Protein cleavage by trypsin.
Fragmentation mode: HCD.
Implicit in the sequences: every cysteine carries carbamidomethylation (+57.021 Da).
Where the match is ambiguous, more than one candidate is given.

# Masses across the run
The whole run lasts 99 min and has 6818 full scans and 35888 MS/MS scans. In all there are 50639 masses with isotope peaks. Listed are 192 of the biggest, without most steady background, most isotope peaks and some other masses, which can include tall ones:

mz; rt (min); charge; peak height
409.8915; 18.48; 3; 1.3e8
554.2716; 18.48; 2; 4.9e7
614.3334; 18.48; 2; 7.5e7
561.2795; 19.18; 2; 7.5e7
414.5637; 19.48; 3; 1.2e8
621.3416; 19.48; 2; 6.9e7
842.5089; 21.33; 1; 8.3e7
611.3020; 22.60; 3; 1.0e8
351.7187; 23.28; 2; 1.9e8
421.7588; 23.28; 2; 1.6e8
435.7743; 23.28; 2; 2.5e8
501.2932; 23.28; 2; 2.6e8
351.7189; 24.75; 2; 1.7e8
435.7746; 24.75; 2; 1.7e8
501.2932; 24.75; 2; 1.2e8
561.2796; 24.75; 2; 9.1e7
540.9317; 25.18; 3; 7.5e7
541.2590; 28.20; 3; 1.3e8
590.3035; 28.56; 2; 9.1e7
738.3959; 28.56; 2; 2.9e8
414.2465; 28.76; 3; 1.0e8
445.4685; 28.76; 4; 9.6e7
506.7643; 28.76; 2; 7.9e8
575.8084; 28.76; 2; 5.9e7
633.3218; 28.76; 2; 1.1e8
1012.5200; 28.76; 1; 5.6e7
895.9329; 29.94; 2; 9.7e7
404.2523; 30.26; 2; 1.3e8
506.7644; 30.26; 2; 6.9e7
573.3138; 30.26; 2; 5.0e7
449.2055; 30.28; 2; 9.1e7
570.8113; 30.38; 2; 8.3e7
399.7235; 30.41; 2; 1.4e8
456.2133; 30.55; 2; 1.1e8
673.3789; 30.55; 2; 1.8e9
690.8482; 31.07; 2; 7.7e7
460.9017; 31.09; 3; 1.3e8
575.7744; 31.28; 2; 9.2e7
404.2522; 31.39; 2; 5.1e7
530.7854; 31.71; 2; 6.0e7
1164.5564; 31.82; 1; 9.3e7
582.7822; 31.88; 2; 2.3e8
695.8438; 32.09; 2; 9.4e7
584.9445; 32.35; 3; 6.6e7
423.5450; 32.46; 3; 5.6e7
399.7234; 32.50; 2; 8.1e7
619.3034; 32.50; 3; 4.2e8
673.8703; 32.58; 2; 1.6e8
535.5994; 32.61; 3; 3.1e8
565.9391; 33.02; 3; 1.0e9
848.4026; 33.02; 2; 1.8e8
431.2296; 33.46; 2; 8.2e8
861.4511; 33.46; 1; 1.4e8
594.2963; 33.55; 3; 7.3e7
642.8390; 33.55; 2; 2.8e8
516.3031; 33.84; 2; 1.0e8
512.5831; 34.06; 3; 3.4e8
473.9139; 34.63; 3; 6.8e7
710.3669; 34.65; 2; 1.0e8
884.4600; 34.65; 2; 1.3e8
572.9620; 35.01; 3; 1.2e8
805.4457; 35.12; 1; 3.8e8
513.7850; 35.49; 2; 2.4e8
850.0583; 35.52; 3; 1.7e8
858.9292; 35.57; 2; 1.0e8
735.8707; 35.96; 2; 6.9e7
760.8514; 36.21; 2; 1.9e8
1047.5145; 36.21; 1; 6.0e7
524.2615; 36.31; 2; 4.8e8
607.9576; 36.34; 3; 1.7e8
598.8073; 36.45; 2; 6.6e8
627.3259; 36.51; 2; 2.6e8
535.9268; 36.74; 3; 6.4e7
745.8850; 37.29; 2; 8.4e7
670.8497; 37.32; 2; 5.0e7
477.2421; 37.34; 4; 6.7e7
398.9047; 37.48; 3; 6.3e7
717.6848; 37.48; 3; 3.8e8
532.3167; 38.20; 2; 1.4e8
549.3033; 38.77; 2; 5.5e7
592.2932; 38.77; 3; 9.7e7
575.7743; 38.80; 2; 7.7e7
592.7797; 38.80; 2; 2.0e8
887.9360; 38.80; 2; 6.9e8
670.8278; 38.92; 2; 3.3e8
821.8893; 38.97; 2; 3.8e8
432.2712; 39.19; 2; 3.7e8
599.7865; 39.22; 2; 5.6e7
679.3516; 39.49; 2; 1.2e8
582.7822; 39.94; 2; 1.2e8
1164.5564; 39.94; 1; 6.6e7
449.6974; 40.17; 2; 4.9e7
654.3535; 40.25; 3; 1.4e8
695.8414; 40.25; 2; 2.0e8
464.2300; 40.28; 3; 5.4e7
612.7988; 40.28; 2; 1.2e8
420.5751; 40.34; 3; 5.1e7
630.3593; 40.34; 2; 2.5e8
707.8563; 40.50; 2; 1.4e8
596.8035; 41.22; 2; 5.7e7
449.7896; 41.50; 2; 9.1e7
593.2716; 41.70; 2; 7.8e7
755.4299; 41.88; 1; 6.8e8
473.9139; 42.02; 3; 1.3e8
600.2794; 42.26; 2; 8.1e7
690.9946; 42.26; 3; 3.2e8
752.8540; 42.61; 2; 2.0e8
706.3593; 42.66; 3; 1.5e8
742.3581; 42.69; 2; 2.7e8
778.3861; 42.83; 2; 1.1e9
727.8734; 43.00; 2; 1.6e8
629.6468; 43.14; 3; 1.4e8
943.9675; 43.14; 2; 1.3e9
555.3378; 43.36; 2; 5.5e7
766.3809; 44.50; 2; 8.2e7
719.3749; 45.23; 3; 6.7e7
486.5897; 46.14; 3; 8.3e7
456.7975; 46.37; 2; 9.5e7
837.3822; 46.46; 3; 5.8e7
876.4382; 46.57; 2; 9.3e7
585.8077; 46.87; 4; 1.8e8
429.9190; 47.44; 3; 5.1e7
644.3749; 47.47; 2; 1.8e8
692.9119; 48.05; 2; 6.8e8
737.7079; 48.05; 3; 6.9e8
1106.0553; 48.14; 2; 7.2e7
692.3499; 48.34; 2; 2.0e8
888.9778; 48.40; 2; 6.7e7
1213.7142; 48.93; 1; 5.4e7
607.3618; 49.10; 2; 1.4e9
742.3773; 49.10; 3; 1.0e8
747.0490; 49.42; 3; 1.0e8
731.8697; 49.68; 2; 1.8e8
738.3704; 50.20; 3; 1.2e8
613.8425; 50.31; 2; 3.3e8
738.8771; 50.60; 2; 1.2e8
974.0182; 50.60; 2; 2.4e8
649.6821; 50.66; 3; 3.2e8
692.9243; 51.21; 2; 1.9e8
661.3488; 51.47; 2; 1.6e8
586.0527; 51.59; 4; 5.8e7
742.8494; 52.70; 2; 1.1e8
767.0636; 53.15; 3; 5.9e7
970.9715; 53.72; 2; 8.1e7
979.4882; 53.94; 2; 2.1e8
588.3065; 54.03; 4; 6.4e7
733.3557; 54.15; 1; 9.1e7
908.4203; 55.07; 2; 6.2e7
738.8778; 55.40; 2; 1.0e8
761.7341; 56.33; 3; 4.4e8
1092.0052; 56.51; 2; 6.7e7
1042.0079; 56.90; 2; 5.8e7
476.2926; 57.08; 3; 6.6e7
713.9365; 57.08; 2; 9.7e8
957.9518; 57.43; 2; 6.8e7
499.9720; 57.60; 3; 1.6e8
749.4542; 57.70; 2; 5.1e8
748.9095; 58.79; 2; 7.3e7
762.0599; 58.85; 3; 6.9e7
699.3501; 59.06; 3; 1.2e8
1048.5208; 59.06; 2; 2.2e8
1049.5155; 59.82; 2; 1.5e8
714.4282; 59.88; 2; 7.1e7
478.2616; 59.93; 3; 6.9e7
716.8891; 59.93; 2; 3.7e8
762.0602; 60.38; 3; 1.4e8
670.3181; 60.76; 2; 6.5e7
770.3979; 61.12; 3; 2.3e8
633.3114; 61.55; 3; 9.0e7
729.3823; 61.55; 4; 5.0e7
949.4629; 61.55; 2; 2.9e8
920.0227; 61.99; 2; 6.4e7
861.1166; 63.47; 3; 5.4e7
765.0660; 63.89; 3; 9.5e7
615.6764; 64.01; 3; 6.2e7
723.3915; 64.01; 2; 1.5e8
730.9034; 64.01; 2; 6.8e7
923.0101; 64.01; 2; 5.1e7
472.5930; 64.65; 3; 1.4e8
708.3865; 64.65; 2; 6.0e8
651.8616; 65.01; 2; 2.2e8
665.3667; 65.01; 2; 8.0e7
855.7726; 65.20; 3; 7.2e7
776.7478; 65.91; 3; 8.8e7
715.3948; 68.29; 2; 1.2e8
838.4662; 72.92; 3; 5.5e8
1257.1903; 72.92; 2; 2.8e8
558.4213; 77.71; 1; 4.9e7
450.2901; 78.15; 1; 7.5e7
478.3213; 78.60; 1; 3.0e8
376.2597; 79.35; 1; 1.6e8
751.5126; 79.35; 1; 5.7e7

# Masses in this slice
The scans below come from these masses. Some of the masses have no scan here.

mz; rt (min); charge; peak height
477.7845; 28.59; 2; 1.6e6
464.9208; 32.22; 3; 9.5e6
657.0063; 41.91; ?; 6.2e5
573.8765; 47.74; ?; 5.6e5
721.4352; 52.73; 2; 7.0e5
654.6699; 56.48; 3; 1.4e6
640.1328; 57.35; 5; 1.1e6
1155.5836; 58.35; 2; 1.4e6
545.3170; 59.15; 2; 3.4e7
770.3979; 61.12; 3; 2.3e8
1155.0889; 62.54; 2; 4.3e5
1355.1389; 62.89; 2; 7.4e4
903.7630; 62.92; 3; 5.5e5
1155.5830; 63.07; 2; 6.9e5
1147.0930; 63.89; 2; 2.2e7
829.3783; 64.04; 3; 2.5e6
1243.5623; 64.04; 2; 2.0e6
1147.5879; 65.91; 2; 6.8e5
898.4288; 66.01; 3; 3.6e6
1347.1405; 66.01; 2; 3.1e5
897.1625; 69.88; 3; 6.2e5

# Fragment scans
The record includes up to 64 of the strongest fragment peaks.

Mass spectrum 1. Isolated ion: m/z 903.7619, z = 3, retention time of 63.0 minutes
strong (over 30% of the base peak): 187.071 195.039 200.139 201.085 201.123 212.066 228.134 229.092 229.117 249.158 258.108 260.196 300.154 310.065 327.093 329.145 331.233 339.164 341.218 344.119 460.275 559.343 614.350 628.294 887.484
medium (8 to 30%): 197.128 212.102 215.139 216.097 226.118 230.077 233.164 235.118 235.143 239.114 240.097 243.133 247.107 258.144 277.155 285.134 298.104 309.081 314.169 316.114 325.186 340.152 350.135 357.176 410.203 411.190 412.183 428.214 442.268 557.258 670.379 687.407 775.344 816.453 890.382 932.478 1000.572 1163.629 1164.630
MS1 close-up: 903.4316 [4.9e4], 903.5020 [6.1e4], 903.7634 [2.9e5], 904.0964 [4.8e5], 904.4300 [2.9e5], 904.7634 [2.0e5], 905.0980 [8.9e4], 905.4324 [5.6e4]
Peak identities:
260.196 y2 +IK
331.233 y3 +A
460.275 y4 +E
559.343 y5 +V
687.407 y6 +Q
887.484 y8 +AE
1000.572 y9 +L
1163.629 y10 +Y
229.092 b2 +NN
344.119 b3 +D
442.268 y4-H2O
670.379 y6-NH3
212.066 b2-NH3
327.093 b3-NH3
298.104 int. EGE-H2O
300.154 int. IEG
314.169 int. LAE
316.114 int. EGE
329.145 int. AEQ
339.164 int. EQV-H2O
350.135 int. GEY
357.176 int. EQV
428.214 int. AEQV
1164.630 y10 isotope
Candidate: NNDLEM[Oxidation]THFIEGEYLAEQVEAIK, probability 0.98

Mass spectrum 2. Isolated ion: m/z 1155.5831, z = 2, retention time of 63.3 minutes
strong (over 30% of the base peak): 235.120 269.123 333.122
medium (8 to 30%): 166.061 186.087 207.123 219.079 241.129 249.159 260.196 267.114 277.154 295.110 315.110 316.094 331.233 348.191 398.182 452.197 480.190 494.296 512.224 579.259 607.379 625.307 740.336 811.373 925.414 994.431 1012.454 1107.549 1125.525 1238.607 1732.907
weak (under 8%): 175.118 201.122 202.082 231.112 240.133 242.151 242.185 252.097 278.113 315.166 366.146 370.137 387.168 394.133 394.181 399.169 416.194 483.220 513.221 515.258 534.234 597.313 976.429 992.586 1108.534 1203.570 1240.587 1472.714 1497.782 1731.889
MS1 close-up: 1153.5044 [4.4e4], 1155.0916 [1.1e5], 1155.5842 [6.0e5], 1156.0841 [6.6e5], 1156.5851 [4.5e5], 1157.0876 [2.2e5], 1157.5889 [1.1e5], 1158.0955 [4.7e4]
Peak identities:
260.196 y2 +LK
331.233 y3 +A
494.296 y4 +Y
607.379 y5 +I
1497.782 y13
1731.889 y15 +PH
186.087 b2 +NA
333.122 b3 +M[Oxidation]
480.190 b4 +F
579.259 b5 +V
976.429 b8 +PHY
242.185 y2-H2O
269.123 b3-CH4SO
315.110 b3-H2O
316.094 b3-NH3
416.194 b4-CH4SO
515.258 b5-CH4SO
452.197 a4
315.166 int. NSI
348.191 int. IYA
366.146 int. AM[Oxidation]F
394.181 int. M[Oxidation]FV
398.182 int. PHY
512.224 int. PHYN
625.307 int. PHYNL
740.336 int. PHYNLN[Deamidated]
1732.907 y15 isotope
Candidate: NAM[Oxidation]FVPHYNLN[Deamidated]ANSIIYALK, probability 0.45; or NAM[Oxidation]FVPHYNLN[Deamidated]ANSILYALK, probability 0.45; or NAM[Oxidation]FVPHYNLNAN[Deamidated]SIIYALK, probability 0.05; or NAM[Oxidation]FVPHYN[Deamidated]LNANSIIYALK, probability 0.05

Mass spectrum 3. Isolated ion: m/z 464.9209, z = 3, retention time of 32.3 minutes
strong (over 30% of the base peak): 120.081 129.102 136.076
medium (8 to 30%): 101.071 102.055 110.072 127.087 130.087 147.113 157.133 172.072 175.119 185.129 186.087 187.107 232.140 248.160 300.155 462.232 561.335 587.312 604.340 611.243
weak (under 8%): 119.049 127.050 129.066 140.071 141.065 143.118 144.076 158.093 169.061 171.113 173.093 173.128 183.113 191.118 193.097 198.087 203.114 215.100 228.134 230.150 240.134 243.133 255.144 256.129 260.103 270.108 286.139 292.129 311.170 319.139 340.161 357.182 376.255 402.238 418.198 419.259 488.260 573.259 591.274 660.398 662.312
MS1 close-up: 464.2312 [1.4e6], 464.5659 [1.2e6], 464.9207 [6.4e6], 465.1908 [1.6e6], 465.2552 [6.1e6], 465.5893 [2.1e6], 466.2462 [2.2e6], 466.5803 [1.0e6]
Peak identities:
147.113 y1 +K
248.160 y2 +T
419.259 y3 +K[Carbamyl]
604.340 y5 +GQ
185.129 b2 +LA
300.155 b3 +D
129.102 y1-H2O
130.087 y1-NH3
230.150 y2-H2O
402.238 y3-NH3
587.312 y5-NH3
157.133 a2
228.134 int. VAG
286.139 int. ADV
292.129 int. AGY
101.071 immonium Q
136.076 immonium Y
Candidate: LADVAGYVGQK[Carbamyl]TK, probability 0.70

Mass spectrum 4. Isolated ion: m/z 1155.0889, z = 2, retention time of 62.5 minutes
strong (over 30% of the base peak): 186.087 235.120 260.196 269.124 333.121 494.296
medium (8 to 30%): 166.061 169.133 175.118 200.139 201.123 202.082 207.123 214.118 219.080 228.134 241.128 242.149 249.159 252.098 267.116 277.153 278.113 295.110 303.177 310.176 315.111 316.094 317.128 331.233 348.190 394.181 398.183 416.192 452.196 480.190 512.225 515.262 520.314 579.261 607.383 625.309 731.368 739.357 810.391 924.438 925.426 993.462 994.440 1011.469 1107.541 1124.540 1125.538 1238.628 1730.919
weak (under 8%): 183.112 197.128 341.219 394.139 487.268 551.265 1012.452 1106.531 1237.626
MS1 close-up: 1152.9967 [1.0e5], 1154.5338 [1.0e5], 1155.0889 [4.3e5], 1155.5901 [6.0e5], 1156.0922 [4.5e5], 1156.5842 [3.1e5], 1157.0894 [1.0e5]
Peak identities:
260.196 y2 +LK
331.233 y3 +A
494.296 y4 +Y
607.383 y5 +I
1730.919 y15
186.087 b2 +NA
333.121 b3 +M[Oxidation]
480.190 b4 +F
579.261 b5 +V
269.124 b3-CH4SO
315.111 b3-H2O
316.094 b3-NH3
416.192 b4-CH4SO
515.262 b5-CH4SO
452.196 a4
551.265 a5
348.190 int. IYA
394.181 int. M[Oxidation]FV
398.183 int. PHY
512.225 int. PHYN
625.309 int. PHYNL
Candidate: NAM[Oxidation]FVPHYNLNANSIIYALK, probability 0.45; or NAM[Oxidation]FVPHYNLNANSILYALK, probability 0.45

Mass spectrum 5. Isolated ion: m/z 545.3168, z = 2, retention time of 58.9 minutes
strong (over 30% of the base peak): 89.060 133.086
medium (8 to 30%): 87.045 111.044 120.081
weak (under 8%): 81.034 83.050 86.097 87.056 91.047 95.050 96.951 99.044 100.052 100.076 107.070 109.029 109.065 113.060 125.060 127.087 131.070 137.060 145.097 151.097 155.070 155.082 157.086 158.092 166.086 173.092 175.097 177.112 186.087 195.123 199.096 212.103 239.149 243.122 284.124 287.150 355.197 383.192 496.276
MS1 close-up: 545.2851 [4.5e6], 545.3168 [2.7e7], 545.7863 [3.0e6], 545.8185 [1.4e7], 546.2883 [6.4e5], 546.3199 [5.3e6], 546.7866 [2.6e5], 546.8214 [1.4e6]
Peak identities: none
Candidate: none found

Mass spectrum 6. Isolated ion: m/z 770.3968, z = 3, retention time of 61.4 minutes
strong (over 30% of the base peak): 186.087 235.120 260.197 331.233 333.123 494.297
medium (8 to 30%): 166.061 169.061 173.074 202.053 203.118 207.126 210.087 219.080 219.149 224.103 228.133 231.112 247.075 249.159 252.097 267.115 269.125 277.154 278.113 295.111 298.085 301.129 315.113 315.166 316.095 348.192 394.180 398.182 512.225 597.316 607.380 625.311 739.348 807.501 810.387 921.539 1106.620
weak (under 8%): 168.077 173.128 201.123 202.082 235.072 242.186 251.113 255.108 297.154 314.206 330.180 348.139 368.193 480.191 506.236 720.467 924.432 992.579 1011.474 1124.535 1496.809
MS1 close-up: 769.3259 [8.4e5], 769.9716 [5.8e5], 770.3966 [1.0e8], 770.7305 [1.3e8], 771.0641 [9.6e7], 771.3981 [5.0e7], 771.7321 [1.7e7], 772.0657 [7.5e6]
Peak identities:
260.197 y2 +LK
331.233 y3 +A
494.297 y4 +Y
607.380 y5 +I
720.467 y6 +I
807.501 y7 +S
921.539 y8 +N
992.579 y9 +A
1106.620 y10 +N
1496.809 y13 +YNL
186.087 b2 +NA
333.123 b3 +M[Oxidation]
480.191 b4 +F
242.186 y2-H2O
314.206 y3-NH3
168.077 b2-H2O
169.061 b2-NH3
269.125 b3-CH4SO
315.113 b3-H2O
316.095 b3-NH3
398.182 b7-H2O(2+)
297.154 int. NSI-H2O
315.166 int. NSI
348.192 int. IYA
394.180 int. M[Oxidation]FV
512.225 int. PHYN
625.311 int. PHYNL
739.348 int. PHYNLN
Candidate: NAM[Oxidation]FVPHYNLNANSIIYALK, probability 0.50; or NAM[Oxidation]FVPHYNLNANSILYALK, probability 0.50

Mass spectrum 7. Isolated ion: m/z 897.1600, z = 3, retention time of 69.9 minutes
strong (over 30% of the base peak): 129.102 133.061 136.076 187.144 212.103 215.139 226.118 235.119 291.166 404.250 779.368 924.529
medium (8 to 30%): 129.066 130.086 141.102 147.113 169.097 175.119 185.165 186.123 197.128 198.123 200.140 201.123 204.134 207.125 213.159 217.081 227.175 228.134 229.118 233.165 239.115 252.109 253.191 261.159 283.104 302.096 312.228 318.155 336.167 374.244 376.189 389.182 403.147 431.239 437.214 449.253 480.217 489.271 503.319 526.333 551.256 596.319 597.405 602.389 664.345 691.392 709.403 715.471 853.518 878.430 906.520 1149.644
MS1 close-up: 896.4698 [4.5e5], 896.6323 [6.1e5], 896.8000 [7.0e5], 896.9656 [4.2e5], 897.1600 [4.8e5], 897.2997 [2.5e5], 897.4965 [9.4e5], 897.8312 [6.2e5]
Peak identities:
147.113 y1 +K
204.134 y2 +G
291.166 y3 +S
404.250 y4 +L
503.319 y5 +V
602.389 y6 +V
715.471 y7 +L
924.529 b8
1149.644 b10 +PQ
129.102 y1-H2O
130.086 y1-NH3
186.123 y2-H2O
198.123 b2-H2O
906.520 b8-H2O
302.096 int. DAD
312.228 int. LVV
318.155 int. PHT-H2O
336.167 int. PHT
374.244 int. LFL
376.189 int. DFI
389.182 int. PQY
403.147 int. TDAD
449.253 int. PHTL
489.271 int. DFIL
596.319 int. PHTLF
709.403 int. PHTLFL
136.076 immonium Y
Candidate: SKPHTLFLPQYTDADFILVVLSGK, probability 0.45; or SKPHTIFLPQYTDADFILVVLSGK, probability 0.45

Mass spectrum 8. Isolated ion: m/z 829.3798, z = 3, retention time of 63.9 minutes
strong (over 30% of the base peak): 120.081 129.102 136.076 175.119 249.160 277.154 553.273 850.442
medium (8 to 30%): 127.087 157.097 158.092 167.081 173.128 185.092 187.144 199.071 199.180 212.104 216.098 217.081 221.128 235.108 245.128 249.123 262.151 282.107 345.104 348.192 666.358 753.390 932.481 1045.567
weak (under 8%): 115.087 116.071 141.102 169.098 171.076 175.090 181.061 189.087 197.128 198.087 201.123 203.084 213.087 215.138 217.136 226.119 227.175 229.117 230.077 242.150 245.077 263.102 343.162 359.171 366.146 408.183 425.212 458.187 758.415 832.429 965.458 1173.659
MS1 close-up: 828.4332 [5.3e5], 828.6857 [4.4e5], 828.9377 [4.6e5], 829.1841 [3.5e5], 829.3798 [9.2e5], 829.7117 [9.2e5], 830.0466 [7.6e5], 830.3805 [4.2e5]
Peak identities:
175.119 y1 +R
262.151 y2 +S
425.212 y3 +Y
553.273 y5 +GA
666.358 y6 +I
753.390 y7 +S
850.442 y8 +P
277.154 b2 +IY
348.192 b3 +A
158.092 y1-NH3
245.128 y2-NH3
408.183 y3-NH3
832.429 y8-H2O
249.160 a2
157.097 int. PS-CO
167.081 int. PS-H2O
171.076 int. ST-H2O
173.128 int. SI-CO
175.090 int. AM-CO
185.092 int. PS
189.087 int. ST
198.087 int. TN-H2O
199.071 int. TD-H2O
201.123 int. SI
203.084 int. AM
213.087 int. DP
216.098 int. TN
217.081 int. TD
221.128 int. FT-CO
235.108 int. YA
242.150 int. IGA
245.077 int. DE
249.123 int. FT
263.102 int. FD
366.146 int. YAM
120.081 immonium F
136.076 immonium Y
Candidate: IYAMFTNTDESTFDPSIGAYSR, probability 0.90
Probably co-isolated: IITHPNFNGNTLDNDIMLIKLSSPATLNSR, 4+, precursor 828.19. Ions: b2 227.175, y7 758.415, y9 932.481, y10 1045.567, y11 1173.659

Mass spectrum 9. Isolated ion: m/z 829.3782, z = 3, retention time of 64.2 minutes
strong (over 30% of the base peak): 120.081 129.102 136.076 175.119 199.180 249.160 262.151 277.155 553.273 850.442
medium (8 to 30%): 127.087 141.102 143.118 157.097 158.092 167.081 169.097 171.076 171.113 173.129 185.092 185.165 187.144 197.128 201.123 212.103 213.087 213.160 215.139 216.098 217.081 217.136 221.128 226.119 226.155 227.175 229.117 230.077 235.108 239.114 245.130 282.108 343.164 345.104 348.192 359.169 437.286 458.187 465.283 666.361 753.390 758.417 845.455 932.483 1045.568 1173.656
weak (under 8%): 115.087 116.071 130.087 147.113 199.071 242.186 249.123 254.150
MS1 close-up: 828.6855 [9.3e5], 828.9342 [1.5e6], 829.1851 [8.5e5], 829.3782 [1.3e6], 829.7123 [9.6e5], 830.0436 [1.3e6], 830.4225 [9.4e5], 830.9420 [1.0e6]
Same precursor as scan 8 and at about the same time. Shared peaks include scan 8's b2, b3, y1, y2, y5, y6, y7 and y8.
Peak identities:
175.119 y1 +R
262.151 y2 +S
553.273 y5 +GAY
666.361 y6 +I
753.390 y7 +S
850.442 y8 +P
277.155 b2 +IY
348.192 b3 +A
158.092 y1-NH3
249.160 a2
143.118 int. IG-CO
157.097 int. PS-CO
167.081 int. PS-H2O
171.113 int. IG
173.129 int. SI-CO
185.092 int. PS
199.071 int. TD-H2O
201.123 int. SI
213.087 int. DP
216.098 int. TN
217.081 int. TD
221.128 int. FT-CO
235.108 int. YA
249.123 int. FT
120.081 immonium F
136.076 immonium Y
Candidate: IYAMFTNTDESTFDPSIGAYSR, probability 0.90

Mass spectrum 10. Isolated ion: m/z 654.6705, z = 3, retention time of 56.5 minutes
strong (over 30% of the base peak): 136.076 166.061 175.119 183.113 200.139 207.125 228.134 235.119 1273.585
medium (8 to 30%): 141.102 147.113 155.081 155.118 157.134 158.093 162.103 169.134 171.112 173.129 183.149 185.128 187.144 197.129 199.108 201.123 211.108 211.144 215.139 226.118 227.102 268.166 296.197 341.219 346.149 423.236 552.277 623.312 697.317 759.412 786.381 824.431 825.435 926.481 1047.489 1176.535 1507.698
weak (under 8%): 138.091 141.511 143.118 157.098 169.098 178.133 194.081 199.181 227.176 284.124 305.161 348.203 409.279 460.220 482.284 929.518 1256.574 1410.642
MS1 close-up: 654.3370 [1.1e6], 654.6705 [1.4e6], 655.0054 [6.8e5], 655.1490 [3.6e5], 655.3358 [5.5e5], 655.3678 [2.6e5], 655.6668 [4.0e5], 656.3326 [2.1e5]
Peak identities:
175.119 y1 +R
423.236 y3 +TF
552.277 y4 +E
623.312 y5 +A
786.381 y6 +Y
1047.489 y9 +GGF
1176.535 y10 +E
1273.585 y11 +P
1410.642 y12 +H
1507.698 y13 +P
228.134 b2 +LN
341.219 b3 +L
158.093 y1-NH3
305.161 y2-NH3
697.317 y12-NH3(2+)
211.108 b2-NH3
200.139 a2
183.149 int. LP-CO
199.108 int. PE-CO
199.181 int. LL-CO
207.125 int. PH-CO
211.144 int. LP
227.102 int. PE
227.176 int. LL
235.119 int. PH
284.124 int. PEG
348.203 int. LPH
136.076 immonium Y
Candidate: LNLLPHPEGGFYAETFR at M+1, probability 0.99

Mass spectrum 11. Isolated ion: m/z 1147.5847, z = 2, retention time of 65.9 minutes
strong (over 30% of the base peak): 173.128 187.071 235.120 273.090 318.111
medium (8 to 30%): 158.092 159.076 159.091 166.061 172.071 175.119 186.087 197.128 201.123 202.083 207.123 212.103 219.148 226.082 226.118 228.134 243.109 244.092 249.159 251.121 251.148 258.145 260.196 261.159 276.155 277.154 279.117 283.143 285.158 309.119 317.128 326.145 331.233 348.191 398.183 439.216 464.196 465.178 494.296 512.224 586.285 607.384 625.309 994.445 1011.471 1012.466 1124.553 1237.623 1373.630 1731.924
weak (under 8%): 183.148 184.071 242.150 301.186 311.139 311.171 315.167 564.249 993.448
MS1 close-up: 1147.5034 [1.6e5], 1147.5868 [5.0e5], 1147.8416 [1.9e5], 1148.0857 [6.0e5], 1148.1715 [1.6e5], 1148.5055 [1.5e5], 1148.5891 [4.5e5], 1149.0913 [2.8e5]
Peak identities:
260.196 y2 +LK
331.233 y3 +A
494.296 y4 +Y
607.384 y5 +I
187.071 b2 +N[Deamidated]A
318.111 b3 +M
465.178 b4 +F
564.249 b5 +V
1373.630 b12
159.076 a2
315.167 int. NSI
348.191 int. IYA
398.183 int. PHY
512.224 int. PHYN
625.309 int. PHYNL
Candidate: N[Deamidated]AMFVPHYNLNANSIIYALK, probability 0.40; or N[Deamidated]AMFVPHYNLNANSILYALK, probability 0.40

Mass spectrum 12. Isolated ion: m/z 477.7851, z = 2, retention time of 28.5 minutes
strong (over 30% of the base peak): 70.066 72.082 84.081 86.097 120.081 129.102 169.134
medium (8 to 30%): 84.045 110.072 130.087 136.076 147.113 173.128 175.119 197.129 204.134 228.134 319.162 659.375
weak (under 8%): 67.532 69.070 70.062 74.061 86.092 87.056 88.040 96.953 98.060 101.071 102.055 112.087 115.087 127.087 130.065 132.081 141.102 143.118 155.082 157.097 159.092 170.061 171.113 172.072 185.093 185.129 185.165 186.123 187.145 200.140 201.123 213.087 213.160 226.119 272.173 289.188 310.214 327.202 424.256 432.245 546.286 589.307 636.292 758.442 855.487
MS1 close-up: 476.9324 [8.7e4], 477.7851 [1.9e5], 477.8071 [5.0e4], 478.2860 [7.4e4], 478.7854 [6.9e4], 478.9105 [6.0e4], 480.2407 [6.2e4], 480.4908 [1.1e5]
Peak identities:
147.113 y1 +K
204.134 y2 +G
319.162 y3 +D
432.245 y4 +I
546.286 y5 +N
659.375 y6 +I
758.442 y7 +V
855.487 y8 +P
197.129 b2 +VP
129.102 y1-H2O
130.087 y1-NH3
186.123 y2-H2O
169.134 a2
185.165 int. VI-CO
200.140 int. IN-CO
213.160 int. VI
228.134 int. IN
310.214 int. PVI
327.202 int. VIN
424.256 int. PVIN
70.066 immonium P
72.082 immonium V
84.081 immonium K-NH3
86.097 immonium L/I
87.056 immonium N
88.040 immonium D
Candidate: VPVINIDGK, probability 0.99

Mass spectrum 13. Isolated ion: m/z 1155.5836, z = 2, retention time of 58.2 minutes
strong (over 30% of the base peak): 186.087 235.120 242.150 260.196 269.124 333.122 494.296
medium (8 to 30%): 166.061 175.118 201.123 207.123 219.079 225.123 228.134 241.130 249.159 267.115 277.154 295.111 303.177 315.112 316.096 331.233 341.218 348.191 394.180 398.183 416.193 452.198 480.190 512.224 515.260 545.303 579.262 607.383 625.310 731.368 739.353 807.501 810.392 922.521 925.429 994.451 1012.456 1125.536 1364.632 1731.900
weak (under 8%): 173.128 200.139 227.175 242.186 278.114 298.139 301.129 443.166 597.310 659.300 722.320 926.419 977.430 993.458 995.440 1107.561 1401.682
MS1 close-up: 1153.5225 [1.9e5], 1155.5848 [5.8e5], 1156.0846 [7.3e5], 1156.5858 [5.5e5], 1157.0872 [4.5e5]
Peak identities:
260.196 y2 +LK
331.233 y3 +A
494.296 y4 +Y
607.383 y5 +I
807.501 y7 +SI
922.521 y8 +N[Deamidated]
1731.900 y15
186.087 b2 +NA
333.122 b3 +M[Oxidation]
480.190 b4 +F
579.262 b5 +V
659.300 b11(2+)
242.186 y2-H2O
545.303 y10-H2O(2+)
269.124 b3-CH4SO
315.112 b3-H2O
316.096 b3-NH3
416.193 b4-CH4SO
515.260 b5-CH4SO
452.198 a4
348.191 int. IYA
394.180 int. M[Oxidation]FV
398.183 int. PHY
512.224 int. PHYN
625.310 int. PHYNL
739.353 int. PHYNLN
Candidate: NAM[Oxidation]FVPHYNLNAN[Deamidated]SIIYALK, probability 0.50; or NAM[Oxidation]FVPHYNLNAN[Deamidated]SILYALK, probability 0.50

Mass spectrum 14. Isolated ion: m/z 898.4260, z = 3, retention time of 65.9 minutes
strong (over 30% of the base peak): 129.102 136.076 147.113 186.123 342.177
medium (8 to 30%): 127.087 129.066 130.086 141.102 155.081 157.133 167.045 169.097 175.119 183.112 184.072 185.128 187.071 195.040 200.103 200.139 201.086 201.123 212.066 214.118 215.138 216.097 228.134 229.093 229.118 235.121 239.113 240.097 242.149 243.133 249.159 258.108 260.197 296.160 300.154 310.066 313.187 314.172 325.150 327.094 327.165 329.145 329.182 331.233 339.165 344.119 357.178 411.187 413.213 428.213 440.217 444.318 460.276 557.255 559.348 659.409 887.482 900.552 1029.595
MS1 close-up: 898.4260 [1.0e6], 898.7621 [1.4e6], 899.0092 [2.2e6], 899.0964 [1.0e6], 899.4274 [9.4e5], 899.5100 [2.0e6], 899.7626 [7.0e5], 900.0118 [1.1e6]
Against scan 1, this peptide measures about 16.01 Da lighter. Shared peaks include that scan's b2, b3, y2, y3, y4, y5 and y8.
Peak identities:
147.113 y1 +K
260.197 y2 +I
331.233 y3 +A
460.276 y4 +E
559.348 y5 +V
887.482 y8 +AEQ
229.093 b2 +NN
344.119 b3 +D
129.102 y1-H2O
130.086 y1-NH3
212.066 b2-NH3
327.094 b3-NH3
296.160 int. LAE-H2O
300.154 int. IEG
314.172 int. LAE
329.145 int. AEQ
339.165 int. EQV-H2O
357.178 int. EQV
428.213 int. AEQV
136.076 immonium Y
Candidate: NNDLEMTHFIEGEYLAEQVEAIK, probability 0.90
Probably co-isolated: NVQALEIELQSQLALK, 2+, precursor 899.01. Ions: b2 214.118, b3 342.177, b4 413.213, y4 444.318, y6 659.409, y8 900.552, y9 1029.595

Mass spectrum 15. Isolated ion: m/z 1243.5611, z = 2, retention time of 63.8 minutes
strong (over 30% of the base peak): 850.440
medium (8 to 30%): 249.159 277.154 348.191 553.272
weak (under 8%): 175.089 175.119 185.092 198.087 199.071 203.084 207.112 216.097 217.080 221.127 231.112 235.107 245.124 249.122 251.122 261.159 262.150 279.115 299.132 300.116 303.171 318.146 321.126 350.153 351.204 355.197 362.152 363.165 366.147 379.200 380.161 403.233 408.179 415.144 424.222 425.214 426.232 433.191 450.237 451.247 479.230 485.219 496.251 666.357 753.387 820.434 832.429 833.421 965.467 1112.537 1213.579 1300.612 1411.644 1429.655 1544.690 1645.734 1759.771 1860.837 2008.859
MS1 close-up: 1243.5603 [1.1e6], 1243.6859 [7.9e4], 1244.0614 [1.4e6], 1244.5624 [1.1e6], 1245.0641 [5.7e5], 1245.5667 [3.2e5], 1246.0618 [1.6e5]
The same neutral mass as scan 9, in a different charge state and at about the same time. Shared peaks include scan 9's b2, b3, y1, y2, y5, y6, y7 and y8.
Peak identities:
175.119 y1 +R
262.150 y2 +S
425.214 y3 +Y
496.251 y4 +A
553.272 y5 +G
666.357 y6 +I
753.387 y7 +S
850.440 y8 +P
965.467 y9 +D
1112.537 y10 +F
1213.579 y11 +T
1300.612 y12 +S
1429.655 y13 +E
1544.690 y14 +D
1645.734 y15 +T
1759.771 y16 +N
277.154 b2 +IY
348.191 b3 +A
479.230 b4 +M
245.124 y2-NH3
832.429 y8-H2O
833.421 y8-NH3
1411.644 y13-H2O
249.159 a2
175.089 int. AM-CO
185.092 int. PS
198.087 int. TN-H2O
199.071 int. TD-H2O
203.084 int. AM
207.112 int. YA-CO
216.097 int. TN
217.080 int. TD
221.127 int. FT-CO
231.112 int. FT-H2O
235.107 int. YA
249.122 int. FT
251.122 int. MF-CO
279.115 int. MF
300.116 int. DPS
350.153 int. AMF
355.197 int. PSIG
362.152 int. MFT-H2O
363.165 int. FTN
366.147 int. YAM
380.161 int. MFT
426.232 int. PSIGA
Candidate: IYAMFTNTDESTFDPSIGAYSR, probability 0.99

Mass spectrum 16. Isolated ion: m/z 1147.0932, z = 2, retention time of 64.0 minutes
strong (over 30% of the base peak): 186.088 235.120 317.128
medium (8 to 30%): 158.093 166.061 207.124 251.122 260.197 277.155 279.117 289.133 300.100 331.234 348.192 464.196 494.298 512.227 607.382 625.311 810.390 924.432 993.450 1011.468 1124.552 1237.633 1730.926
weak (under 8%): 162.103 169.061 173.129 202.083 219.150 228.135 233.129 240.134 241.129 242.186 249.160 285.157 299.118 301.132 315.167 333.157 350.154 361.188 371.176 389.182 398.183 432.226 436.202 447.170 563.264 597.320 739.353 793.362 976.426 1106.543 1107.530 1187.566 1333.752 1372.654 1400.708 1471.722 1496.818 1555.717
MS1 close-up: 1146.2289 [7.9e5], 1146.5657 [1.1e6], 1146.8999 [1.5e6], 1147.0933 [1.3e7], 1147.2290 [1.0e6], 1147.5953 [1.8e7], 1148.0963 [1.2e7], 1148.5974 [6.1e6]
Peak identities:
260.197 y2 +LK
331.234 y3 +A
494.298 y4 +Y
607.382 y5 +I
1333.752 y12
1496.818 y13 +Y
1730.926 y15 +PH
186.088 b2 +NA
317.128 b3 +M
464.196 b4 +F
563.264 b5 +V
1187.566 b10
1372.654 b12 +NA
242.186 y2-H2O
169.061 b2-NH3
299.118 b3-H2O
300.100 b3-NH3
447.170 b4-NH3
1555.717 b14-H2O
158.093 a2
289.133 a3
436.202 a4
202.083 int. NS
207.124 int. PH-CO
228.135 int. NL
235.120 int. PH
249.160 int. IY-CO
251.122 int. MF-CO
277.155 int. IY
279.117 int. MF
301.132 int. HY
315.167 int. NSI
348.192 int. IYA
350.154 int. AMF
398.183 int. PHY
512.227 int. PHYN
625.311 int. PHYNL
739.353 int. PHYNLN
Candidate: NAMFVPHYNLNANSIIYALK, probability 0.50; or NAMFVPHYNLNANSILYALK, probability 0.50

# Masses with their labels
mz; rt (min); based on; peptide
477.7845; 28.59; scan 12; VPVINIDGK
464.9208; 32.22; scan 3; LADVAGYVGQK[Carbamyl]TK (uncertain)
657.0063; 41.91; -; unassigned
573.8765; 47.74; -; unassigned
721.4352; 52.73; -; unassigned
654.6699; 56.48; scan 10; LNLLPHPEGGFYAETFR at M+1
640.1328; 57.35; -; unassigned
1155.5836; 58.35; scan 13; NAM[Oxidation]FVPHYNLNAN[Deamidated]SIIYALK (I or L uncertain)
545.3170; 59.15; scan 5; probably an ethoxylated polymer, one of a series with steps of C2H4O
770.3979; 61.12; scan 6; NAM[Oxidation]FVPHYNLNANSIIYALK (I or L uncertain)
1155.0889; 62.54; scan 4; NAM[Oxidation]FVPHYNLNANSIIYALK (I or L uncertain)
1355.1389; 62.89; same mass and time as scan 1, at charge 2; NNDLEM[Oxidation]THFIEGEYLAEQVEAIK
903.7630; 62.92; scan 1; NNDLEM[Oxidation]THFIEGEYLAEQVEAIK
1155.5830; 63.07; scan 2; NAM[Oxidation]FVPHYNLN[Deamidated]ANSIIYALK (site uncertain)
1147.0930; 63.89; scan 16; NAMFVPHYNLNANSIIYALK (I or L uncertain)
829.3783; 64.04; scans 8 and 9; IYAMFTNTDESTFDPSIGAYSR
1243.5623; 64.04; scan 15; IYAMFTNTDESTFDPSIGAYSR
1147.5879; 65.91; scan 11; N[Deamidated]AMFVPHYNLNANSIIYALK (only a guess)
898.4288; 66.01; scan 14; NNDLEMTHFIEGEYLAEQVEAIK
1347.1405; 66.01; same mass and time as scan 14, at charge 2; NNDLEMTHFIEGEYLAEQVEAIK
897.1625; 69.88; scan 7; SKPHTLFLPQYTDADFILVVLSGK (I or L uncertain)